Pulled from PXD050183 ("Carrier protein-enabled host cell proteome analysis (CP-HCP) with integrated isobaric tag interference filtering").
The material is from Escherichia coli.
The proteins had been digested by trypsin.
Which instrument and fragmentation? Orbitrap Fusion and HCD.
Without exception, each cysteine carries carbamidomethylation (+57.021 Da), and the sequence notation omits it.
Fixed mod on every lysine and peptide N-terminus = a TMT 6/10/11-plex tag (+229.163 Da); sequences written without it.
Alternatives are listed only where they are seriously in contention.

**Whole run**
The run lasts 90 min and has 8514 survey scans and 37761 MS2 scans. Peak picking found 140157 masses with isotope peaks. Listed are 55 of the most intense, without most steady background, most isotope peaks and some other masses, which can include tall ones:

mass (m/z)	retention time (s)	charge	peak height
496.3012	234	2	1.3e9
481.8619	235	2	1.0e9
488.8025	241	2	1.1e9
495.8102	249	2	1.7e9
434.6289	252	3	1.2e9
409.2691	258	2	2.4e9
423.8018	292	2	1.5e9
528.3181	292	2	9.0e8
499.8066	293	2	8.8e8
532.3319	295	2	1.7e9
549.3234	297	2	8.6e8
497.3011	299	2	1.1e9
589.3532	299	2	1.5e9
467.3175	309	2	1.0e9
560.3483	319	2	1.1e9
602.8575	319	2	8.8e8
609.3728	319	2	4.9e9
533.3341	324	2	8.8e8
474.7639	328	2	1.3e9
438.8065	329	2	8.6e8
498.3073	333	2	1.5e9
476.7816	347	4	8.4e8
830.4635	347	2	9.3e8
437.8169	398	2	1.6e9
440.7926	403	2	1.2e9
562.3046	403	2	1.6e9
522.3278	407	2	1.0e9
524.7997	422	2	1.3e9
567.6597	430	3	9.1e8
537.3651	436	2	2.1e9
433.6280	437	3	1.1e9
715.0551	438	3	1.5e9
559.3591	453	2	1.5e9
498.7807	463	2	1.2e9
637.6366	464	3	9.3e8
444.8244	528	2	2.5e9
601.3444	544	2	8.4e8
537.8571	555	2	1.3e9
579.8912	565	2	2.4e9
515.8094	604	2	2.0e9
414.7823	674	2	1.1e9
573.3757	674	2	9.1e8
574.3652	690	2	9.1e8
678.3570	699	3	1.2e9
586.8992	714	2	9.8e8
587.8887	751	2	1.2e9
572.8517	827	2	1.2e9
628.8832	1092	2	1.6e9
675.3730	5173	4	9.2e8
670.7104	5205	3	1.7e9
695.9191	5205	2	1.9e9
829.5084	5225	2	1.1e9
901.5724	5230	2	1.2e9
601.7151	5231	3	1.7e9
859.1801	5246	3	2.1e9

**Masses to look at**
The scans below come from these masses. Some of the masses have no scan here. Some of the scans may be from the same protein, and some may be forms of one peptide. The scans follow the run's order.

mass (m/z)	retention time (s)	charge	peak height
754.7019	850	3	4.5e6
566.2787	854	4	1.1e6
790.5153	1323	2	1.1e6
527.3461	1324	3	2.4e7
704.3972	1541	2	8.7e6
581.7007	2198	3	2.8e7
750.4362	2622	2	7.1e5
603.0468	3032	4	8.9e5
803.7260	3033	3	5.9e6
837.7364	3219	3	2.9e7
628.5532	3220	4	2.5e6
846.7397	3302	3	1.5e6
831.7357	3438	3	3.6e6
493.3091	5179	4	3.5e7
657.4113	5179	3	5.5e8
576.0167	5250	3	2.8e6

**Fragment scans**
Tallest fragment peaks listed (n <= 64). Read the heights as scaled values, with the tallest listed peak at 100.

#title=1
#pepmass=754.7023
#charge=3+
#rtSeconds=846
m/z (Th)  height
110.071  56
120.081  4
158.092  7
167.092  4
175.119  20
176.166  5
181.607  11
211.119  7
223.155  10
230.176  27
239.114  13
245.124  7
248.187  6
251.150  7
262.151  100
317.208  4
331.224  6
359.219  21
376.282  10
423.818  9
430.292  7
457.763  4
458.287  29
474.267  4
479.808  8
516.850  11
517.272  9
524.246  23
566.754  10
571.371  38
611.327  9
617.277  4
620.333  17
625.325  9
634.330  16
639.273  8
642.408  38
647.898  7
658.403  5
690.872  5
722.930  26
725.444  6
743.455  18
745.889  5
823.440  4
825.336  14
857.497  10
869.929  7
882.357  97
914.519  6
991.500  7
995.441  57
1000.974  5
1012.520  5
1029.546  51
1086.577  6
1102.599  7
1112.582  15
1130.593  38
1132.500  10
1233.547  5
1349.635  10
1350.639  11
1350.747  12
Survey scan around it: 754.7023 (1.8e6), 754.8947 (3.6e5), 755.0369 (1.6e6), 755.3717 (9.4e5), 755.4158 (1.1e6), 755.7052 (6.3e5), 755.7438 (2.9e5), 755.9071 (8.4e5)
Peaks accounted for: 175.119: y1 | 262.151: y2 | 524.246: y4 | 639.273: y5 | 825.336: y7 | 882.357: y8 | 995.441: y9 | 1132.500: y10 | 566.754: y10²⁺ | 1233.547: y11 | 617.277: y11²⁺ | 359.219: b1 | 458.287: b2 | 571.371: b3 | 642.408: b4 | 743.455: b5 | 857.497: b6 | 914.519: b7 | 1029.546: b8 | 1130.593: b9 | 634.330: b10²⁺ | 690.872: b11²⁺ | 869.929: b15²⁺ | 1000.974: b17²⁺ | 158.092: y1-NH3 | 245.124: y2-NH3 | 725.444: b5-H2O | 1012.520: b8-NH3 | 1112.582: b9-H2O | 625.325: b10-H2O²⁺ | 331.224: a1 | 430.292: a2 | 1102.599: a9 | 211.119: internal TH-CO | 223.155: internal HL-CO | 239.114: internal TH | 251.150: internal HL | 110.071: imm H | 120.081: imm F
Putative IDs:
#1 EVLATNGDTHLGGEDFDSR | 99%

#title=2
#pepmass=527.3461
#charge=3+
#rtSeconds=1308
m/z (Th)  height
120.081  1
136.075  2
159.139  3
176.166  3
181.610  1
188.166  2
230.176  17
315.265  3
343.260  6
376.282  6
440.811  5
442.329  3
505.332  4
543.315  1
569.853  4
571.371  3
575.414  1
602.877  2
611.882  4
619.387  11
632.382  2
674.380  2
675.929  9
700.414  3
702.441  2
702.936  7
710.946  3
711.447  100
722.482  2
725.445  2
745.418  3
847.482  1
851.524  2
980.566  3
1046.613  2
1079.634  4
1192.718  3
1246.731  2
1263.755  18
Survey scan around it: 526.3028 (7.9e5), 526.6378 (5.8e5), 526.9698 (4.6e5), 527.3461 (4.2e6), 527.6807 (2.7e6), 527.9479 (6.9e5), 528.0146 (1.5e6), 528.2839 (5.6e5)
Peaks accounted for: 376.282: y1 | 440.811: y3²⁺ | 505.332: y4²⁺ | 569.853: y5²⁺ | 619.387: y6²⁺ | 343.260: b1 | 442.329: b2 | 571.371: b3 | 700.414: b4 | 847.482: b5 | 602.877: b6²⁺ | 315.265: a1 | 120.081: imm F
Putative IDs:
#1 LVEEFKK | 99%

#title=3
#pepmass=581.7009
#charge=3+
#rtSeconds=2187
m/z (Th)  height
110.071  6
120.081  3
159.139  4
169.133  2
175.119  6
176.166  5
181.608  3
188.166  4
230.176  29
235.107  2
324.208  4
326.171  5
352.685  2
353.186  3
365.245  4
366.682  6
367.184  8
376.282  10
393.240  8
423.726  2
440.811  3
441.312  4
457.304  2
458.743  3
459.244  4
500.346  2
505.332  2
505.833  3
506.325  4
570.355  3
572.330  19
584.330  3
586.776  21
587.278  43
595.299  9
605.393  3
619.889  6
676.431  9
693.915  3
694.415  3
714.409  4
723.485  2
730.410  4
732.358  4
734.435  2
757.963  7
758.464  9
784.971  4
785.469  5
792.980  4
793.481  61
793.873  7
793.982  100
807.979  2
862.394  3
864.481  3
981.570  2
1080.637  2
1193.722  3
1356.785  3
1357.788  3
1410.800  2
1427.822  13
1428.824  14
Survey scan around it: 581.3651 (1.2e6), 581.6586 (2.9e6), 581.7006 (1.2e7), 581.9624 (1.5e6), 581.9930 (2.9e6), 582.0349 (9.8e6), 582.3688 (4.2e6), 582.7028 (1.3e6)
Relative to scan 2, the neutral mass is about 163.06 Da heavier. Recurring here: scan 2's y1, y3²⁺ and y4²⁺. Moved by the same mass: scan 2's b1 to 506.325 (b2 here), b2 to 605.393 (b3 here), b3 to 734.435 (b4 here).
Peaks accounted for: 376.282: y1 | 440.811: y3²⁺ | 505.332: y4²⁺ | 393.240: b1 | 506.325: b2 | 605.393: b3 | 734.435: b4 | 365.245: a1 | 120.081: imm F
Putative IDs:
#1 YLVEEFKK | 80%

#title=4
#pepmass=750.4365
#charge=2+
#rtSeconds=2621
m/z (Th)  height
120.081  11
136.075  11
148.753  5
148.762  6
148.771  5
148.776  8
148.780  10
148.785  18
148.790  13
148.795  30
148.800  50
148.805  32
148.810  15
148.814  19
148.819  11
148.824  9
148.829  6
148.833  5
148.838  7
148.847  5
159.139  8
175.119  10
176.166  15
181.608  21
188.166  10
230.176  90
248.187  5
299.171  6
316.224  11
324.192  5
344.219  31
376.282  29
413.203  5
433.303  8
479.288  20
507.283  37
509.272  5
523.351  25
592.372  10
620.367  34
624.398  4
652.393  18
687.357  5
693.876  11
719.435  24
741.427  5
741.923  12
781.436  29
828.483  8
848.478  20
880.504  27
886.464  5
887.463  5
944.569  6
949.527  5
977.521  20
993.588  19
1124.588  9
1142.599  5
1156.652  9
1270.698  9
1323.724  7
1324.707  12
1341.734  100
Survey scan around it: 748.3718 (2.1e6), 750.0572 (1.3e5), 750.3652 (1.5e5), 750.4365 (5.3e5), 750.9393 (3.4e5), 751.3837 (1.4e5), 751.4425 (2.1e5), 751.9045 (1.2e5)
Peaks accounted for: 376.282: y1 | 523.351: y2 | 652.393: y3 | 781.436: y4 | 880.504: y5 | 993.588: y6 | 1156.652: y7 | 344.219: b1 | 507.283: b2 | 620.367: b3 | 719.435: b4 | 848.478: b5 | 977.521: b6 | 1124.588: b7 | 316.224: a1 | 479.288: a2 | 592.372: a3 | 949.527: a6 | 741.427: p-H2O²⁺ | 741.923: p-NH3²⁺ | 120.081: imm F | 136.075: imm Y
Putative IDs:
#1 NYLVEEFK | 99%

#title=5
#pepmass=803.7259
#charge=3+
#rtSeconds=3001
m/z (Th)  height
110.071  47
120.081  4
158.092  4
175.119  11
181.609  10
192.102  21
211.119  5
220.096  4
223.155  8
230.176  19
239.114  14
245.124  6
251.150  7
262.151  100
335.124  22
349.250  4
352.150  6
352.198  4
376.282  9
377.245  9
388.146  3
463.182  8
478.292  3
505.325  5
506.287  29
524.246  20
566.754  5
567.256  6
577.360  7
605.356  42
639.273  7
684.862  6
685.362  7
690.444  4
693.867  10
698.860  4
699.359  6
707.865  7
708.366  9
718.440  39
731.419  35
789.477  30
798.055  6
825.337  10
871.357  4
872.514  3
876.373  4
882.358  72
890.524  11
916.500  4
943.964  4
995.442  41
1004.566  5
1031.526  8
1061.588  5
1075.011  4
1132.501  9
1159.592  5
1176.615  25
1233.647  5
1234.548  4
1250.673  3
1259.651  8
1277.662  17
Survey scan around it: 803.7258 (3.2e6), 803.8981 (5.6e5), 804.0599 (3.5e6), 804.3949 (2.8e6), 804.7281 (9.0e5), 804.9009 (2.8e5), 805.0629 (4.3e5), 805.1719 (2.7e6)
Relative to scan 1, the neutral mass is about 147.07 Da heavier. Shared peaks include scan 1's y2, y4, y5, y7, y8, y9, y10 and y10²⁺. Moved by the same mass: scan 1's b1 to 506.287 (b2 here), b2 to 605.356 (b3 here), b3 to 718.440 (b4 here), b4 to 789.477 (b5 here), b5 to 890.524 (b6 here).
Peaks accounted for: 175.119: y1 | 262.151: y2 | 524.246: y4 | 639.273: y5 | 825.337: y7 | 882.358: y8 | 995.442: y9 | 1132.501: y10 | 566.754: y10²⁺ | 377.245: b1 | 506.287: b2 | 605.356: b3 | 718.440: b4 | 789.477: b5 | 890.524: b6 | 1004.566: b7 | 1061.588: b8 | 1176.615: b9 | 1277.662: b10 | 707.865: b11²⁺ | 158.092: y1-NH3 | 245.124: y2-NH3 | 872.514: b6-H2O | 1159.592: b9-NH3 | 1259.651: b10-H2O | 698.860: b11-H2O²⁺ | 699.359: b11-NH3²⁺ | 349.250: a1 | 478.292: a2 | 577.360: a3 | 690.444: a4 | 798.055: p-NH3³⁺ | 211.119: internal TH-CO | 223.155: internal HL-CO | 239.114: internal TH | 251.150: internal HL | 352.198: internal THL | 388.146: internal TNGD | 110.071: imm H | 120.081: imm F | 567.256: y10²⁺ iso1 | 708.366: b11²⁺ iso1
Putative IDs:
#1 FEVLATNGDTHLGGEDFDSR | 99%

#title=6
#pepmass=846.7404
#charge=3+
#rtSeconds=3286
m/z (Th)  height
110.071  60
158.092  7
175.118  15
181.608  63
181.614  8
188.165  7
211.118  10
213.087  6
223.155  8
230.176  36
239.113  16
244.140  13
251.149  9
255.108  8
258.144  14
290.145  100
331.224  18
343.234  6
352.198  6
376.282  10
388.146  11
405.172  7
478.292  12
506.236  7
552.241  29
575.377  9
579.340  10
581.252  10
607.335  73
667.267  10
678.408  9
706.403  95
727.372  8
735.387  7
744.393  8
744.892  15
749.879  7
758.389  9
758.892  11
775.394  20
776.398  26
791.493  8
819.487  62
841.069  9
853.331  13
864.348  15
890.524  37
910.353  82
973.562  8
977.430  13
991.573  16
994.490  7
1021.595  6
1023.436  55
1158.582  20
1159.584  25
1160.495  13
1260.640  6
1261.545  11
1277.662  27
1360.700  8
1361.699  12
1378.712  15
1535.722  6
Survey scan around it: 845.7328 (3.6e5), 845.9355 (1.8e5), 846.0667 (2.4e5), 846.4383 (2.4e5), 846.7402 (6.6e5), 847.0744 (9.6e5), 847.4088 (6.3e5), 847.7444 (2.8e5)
Peaks accounted for: 175.118: y1 | 290.145: y2 | 405.172: y3 | 552.241: y4 | 667.267: y5 | 853.331: y7 | 910.353: y8 | 1023.436: y9 | 1160.495: y10 | 1261.545: y11 | 331.224: b1 | 478.292: b2 | 607.335: b3 | 706.403: b4 | 819.487: b5 | 890.524: b6 | 991.573: b7 | 1277.662: b10 | 1378.712: b11 | 758.389: b12²⁺ | 158.092: y1-NH3 | 388.146: y3-NH3 | 973.562: b7-H2O | 1260.640: b10-NH3 | 1360.700: b11-H2O | 1361.699: b11-NH3 | 749.879: b12-NH3²⁺ | 579.340: a3 | 678.408: a4 | 791.493: a5 | 841.069: p-NH3³⁺ | 211.118: internal TH-CO | 223.155: internal HL-CO | 239.113: internal TH | 251.149: internal HL | 352.198: internal THL | 110.071: imm H | 758.892: b12²⁺ iso1
Putative IDs:
#1 TFEVLATNGDTHLGGEDFDS(fo)R | 90%

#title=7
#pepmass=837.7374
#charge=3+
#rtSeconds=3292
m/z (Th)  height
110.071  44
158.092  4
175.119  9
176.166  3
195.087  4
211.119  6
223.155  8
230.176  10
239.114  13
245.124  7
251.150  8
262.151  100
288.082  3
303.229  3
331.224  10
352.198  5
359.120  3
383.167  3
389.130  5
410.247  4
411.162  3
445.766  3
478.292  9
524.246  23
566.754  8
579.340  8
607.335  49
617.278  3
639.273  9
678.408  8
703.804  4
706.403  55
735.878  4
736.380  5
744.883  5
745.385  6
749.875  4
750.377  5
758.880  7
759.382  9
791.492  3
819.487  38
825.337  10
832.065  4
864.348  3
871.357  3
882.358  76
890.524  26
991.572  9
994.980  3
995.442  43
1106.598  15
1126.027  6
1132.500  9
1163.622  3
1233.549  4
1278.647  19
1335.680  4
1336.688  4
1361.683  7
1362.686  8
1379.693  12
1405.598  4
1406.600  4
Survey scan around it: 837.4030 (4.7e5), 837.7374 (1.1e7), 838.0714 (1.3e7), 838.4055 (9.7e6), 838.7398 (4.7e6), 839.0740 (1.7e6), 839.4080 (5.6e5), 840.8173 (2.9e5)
Compared with scan 6, this peptide measures about 27.01 Da lighter. Shared peaks include that scan's b1, b2, b3, b4, b5, b6, b7 and y1.
Peaks accounted for: 175.119: y1 | 262.151: y2 | 524.246: y4 | 639.273: y5 | 825.337: y7 | 882.358: y8 | 995.442: y9 | 1132.500: y10 | 566.754: y10²⁺ | 1233.549: y11 | 617.278: y11²⁺ | 1405.598: y13 | 331.224: b1 | 478.292: b2 | 607.335: b3 | 706.403: b4 | 819.487: b5 | 890.524: b6 | 991.572: b7 | 1106.598: b8 | 1163.622: b9 | 1278.647: b10 | 1379.693: b11 | 758.880: b12²⁺ | 158.092: y1-NH3 | 245.124: y2-NH3 | 864.348: y8-H2O | 1361.683: b11-H2O | 1362.686: b11-NH3 | 749.875: b12-H2O²⁺ | 750.377: b12-NH3²⁺ | 303.229: a1 | 579.340: a3 | 678.408: a4 | 791.492: a5 | 832.065: p-NH3³⁺ | 211.119: internal TH-CO | 223.155: internal HL-CO | 239.114: internal TH | 251.150: internal HL | 288.082: internal N(deam)GD | 352.198: internal THL | 359.120: internal GGED | 389.130: internal TN(deam)GD | 411.162: internal GDTH | 110.071: imm H | 759.382: b12²⁺ iso1 | 1406.600: y13 iso1
Putative IDs:
#1 TFEVLATN(deam)GDTHLGGEDFDSR | 99%

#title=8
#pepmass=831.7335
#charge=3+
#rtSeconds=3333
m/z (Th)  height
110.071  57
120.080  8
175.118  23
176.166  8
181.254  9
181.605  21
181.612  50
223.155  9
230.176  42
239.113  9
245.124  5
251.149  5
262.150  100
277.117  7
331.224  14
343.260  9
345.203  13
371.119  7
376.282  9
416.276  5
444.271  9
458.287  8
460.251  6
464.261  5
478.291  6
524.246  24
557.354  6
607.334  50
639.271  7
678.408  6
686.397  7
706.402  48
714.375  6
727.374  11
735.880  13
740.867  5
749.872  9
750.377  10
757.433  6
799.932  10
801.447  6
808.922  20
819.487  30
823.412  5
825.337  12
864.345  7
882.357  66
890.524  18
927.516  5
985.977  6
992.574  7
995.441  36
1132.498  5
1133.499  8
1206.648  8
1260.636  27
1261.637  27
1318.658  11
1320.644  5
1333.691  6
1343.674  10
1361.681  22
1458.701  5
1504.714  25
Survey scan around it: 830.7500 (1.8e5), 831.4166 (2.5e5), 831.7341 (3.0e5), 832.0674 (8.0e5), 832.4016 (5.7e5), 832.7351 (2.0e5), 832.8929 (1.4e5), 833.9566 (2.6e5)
Against scan 7, the neutral mass is about 18.01 Da lighter. Shared peaks include that scan's y1, y2, y4, y5, y7, y8, y9 and y10. Shifted by that mass, divided by the ion's charge: that scan's b10 to 1260.636, b11 to 1361.681, b12²⁺ to 749.872.
Peaks accounted for: 175.118: y1 | 262.150: y2 | 524.246: y4 | 639.271: y5 | 825.337: y7 | 882.357: y8 | 995.441: y9 | 1132.498: y10 | 331.224: b1 | 478.291: b2 | 607.334: b3 | 706.402: b4 | 819.487: b5 | 890.524: b6 | 1260.636: b10 | 1361.681: b11 | 749.872: b12²⁺ | 245.124: y2-NH3 | 864.345: y8-H2O | 1343.674: b11-H2O | 740.867: b12-H2O²⁺ | 1333.691: a11 | 223.155: internal HL-CO | 239.113: internal TH | 251.149: internal HL | 277.117: internal FE | 371.119: internal TN(-nh3)GD | 110.071: imm H | 120.080: imm F | 750.377: b12²⁺ iso1 | 1261.637: b10 iso1
Putative IDs:
#1 TFEVLATN(-nh3)GDTHLGGEDFDSR | 70%

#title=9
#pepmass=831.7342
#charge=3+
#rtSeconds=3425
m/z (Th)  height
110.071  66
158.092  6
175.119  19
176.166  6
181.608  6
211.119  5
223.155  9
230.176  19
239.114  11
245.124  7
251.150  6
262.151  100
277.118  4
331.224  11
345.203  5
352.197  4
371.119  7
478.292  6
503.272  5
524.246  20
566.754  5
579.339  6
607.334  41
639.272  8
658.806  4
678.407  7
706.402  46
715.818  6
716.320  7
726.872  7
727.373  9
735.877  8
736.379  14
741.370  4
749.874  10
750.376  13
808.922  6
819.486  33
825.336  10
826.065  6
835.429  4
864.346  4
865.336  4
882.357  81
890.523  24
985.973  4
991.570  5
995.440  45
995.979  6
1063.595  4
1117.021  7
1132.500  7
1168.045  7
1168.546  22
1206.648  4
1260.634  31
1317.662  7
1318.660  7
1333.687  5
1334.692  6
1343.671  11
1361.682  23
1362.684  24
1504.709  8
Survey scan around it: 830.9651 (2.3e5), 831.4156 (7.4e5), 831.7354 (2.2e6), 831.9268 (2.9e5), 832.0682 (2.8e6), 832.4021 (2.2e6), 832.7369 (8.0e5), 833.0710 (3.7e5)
Relative to scan 7, this peptide measures about 18.01 Da lighter. Recurring here: scan 7's y2, y4, y5, y7, y8, y9, y10 and y10²⁺. Shifted by that mass, divided by the ion's charge: scan 7's b10 to 1260.634, b11 to 1361.682, b12²⁺ to 749.874.
Peaks accounted for: 175.119: y1 | 262.151: y2 | 524.246: y4 | 639.272: y5 | 825.336: y7 | 882.357: y8 | 995.440: y9 | 1132.500: y10 | 566.754: y10²⁺ | 331.224: b1 | 478.292: b2 | 607.334: b3 | 706.402: b4 | 819.486: b5 | 890.523: b6 | 991.570: b7 | 1260.634: b10 | 1361.682: b11 | 749.874: b12²⁺ | 158.092: y1-NH3 | 245.124: y2-NH3 | 864.346: y8-H2O | 865.336: y8-NH3 | 1343.671: b11-H2O | 741.370: b12-NH3²⁺ | 579.339: a3 | 678.407: a4 | 1333.687: a11 | 826.065: p-NH3³⁺ | 211.119: internal TH-CO | 223.155: internal HL-CO | 239.114: internal TH | 251.150: internal HL | 277.118: internal FE | 352.197: internal THL | 371.119: internal TN(-nh3)GD | 110.071: imm H | 750.376: b12²⁺ iso1 | 1334.692: a11 iso1 | 1362.684: b11 iso1
Putative IDs:
#1 TFEVLATN(-nh3)GDTHLGGEDFDSR | 70%

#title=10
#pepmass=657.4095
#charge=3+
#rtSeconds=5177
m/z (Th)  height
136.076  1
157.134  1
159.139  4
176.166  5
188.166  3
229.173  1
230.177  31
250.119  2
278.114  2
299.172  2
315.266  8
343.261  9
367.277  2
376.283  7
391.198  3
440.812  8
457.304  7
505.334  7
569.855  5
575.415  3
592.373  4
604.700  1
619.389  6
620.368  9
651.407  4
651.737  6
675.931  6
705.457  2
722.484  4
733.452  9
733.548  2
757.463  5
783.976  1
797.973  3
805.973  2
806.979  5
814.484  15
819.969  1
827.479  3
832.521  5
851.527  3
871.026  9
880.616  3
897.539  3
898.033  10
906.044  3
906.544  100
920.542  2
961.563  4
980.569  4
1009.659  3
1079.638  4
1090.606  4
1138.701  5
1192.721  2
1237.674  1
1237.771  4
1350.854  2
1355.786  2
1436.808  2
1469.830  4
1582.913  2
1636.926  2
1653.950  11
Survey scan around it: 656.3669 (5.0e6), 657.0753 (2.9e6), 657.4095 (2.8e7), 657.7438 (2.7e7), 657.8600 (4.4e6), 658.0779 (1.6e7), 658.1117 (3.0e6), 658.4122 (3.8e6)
Against scan 2, this peptide measures about 390.19 Da heavier. The peaks in common include scan 2's b1, y1, y3²⁺, y4²⁺, y5²⁺ and y6²⁺. Shifted by that mass, divided by the ion's charge: that scan's b2 to 832.521 (b5 here), b3 to 961.563 (b6 here), b4 to 1090.606 (b7 here), b5 to 1237.674 (b8 here), b6²⁺ to 797.973 (b9²⁺ here).
Peaks accounted for: 376.283: y1 | 733.548: y2 | 367.277: y2²⁺ | 880.616: y3 | 440.812: y3²⁺ | 1009.659: y4 | 505.334: y4²⁺ | 1138.701: y5 | 569.855: y5²⁺ | 1237.771: y6 | 619.389: y6²⁺ | 1350.854: y7 | 675.931: y7²⁺ | 757.463: y8²⁺ | 814.484: y9²⁺ | 343.261: b1 | 457.304: b2 | 620.368: b3 | 733.452: b4 | 832.521: b5 | 961.563: b6 | 1090.606: b7 | 1237.674: b8 | 797.973: b9²⁺ | 805.973: y9-NH3²⁺ | 315.266: a1 | 592.373: a3 | 705.457: a4 | 651.407: p-H2O³⁺ | 651.737: p-NH3³⁺ | 136.076: imm Y
Putative IDs:
#1 INYLVEEFKK | 99%

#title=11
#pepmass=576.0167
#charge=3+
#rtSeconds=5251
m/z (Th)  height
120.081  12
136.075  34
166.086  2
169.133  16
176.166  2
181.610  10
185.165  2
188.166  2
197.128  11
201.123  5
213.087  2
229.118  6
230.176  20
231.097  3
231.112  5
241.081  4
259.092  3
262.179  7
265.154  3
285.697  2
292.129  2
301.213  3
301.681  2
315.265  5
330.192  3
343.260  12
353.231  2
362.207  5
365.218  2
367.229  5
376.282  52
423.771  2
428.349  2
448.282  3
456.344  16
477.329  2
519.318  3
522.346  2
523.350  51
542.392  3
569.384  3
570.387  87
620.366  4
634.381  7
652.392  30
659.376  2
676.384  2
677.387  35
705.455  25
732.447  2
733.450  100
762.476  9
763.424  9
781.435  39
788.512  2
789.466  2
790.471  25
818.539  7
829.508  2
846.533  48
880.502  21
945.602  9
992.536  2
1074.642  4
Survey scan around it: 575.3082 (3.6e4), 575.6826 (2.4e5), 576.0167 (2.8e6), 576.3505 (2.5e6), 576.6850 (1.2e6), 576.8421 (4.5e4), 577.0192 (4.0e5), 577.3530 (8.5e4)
Relative to scan 4, the neutral mass is about 226.17 Da heavier. Recurring here: scan 4's y1, y2, y3, y4 and y5. Shifted by that mass: scan 4's b1 to 570.387 (b3 here), b2 to 733.450 (b4 here), b3 to 846.533 (b5 here), b4 to 945.602 (b6 here), b5 to 1074.642 (b7 here).
Peaks accounted for: 376.282: y1 | 523.350: y2 | 262.179: y2²⁺ | 652.392: y3 | 781.435: y4 | 880.502: y5 | 343.260: b1 | 456.344: b2 | 570.387: b3 | 733.450: b4 | 846.533: b5 | 945.602: b6 | 1074.642: b7 | 634.381: y3-H2O | 763.424: y4-H2O | 829.508: b5-NH3 | 315.265: a1 | 428.349: a2 | 542.392: a3 | 705.455: a4 | 818.539: a5 | 201.123: internal VE-CO | 229.118: internal VE | 231.097: internal EE-CO | 241.081: internal EE-H2O | 259.092: internal EE | 120.081: imm F | 136.075: imm Y
Putative IDs:
#1 LINYLVEEFK | 99%

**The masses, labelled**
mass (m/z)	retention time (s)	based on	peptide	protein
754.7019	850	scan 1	EVLATNGDTHLGGEDFDSR	dnaK
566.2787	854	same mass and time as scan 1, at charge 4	EVLATNGDTHLGGEDFDSR	dnaK
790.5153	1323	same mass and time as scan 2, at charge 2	LVEEFKK	dnaK
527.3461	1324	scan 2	LVEEFKK	dnaK
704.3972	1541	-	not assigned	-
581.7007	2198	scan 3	YLVEEFKK (uncertain)	dnaK, if the peptide is right
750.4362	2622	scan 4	NYLVEEFK	dnaK
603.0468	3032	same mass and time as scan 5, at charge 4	FEVLATNGDTHLGGEDFDSR	dnaK
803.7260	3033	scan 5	FEVLATNGDTHLGGEDFDSR	dnaK
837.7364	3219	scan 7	TFEVLATN(deam)GDTHLGGEDFDSR	dnaK
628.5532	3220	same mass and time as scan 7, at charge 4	TFEVLATN(deam)GDTHLGGEDFDSR	dnaK
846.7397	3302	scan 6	TFEVLATNGDTHLGGEDFDS(fo)R	dnaK
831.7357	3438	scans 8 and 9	TFEVLATN(-nh3)GDTHLGGEDFDSR (uncertain)	dnaK, if the peptide is right
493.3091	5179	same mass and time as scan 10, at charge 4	INYLVEEFKK	dnaK
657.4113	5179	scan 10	INYLVEEFKK	dnaK
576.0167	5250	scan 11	LINYLVEEFK	dnaK

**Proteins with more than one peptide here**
- Scans 1, 2, 4, 5, 6, 7, 10 and 11: 7 peptides of Chaperone protein DnaK (dnaK, P0A6Z0). These scans cover residues 215-246 of its 638 residues. Scans 3, 8 and 9 may belong here too.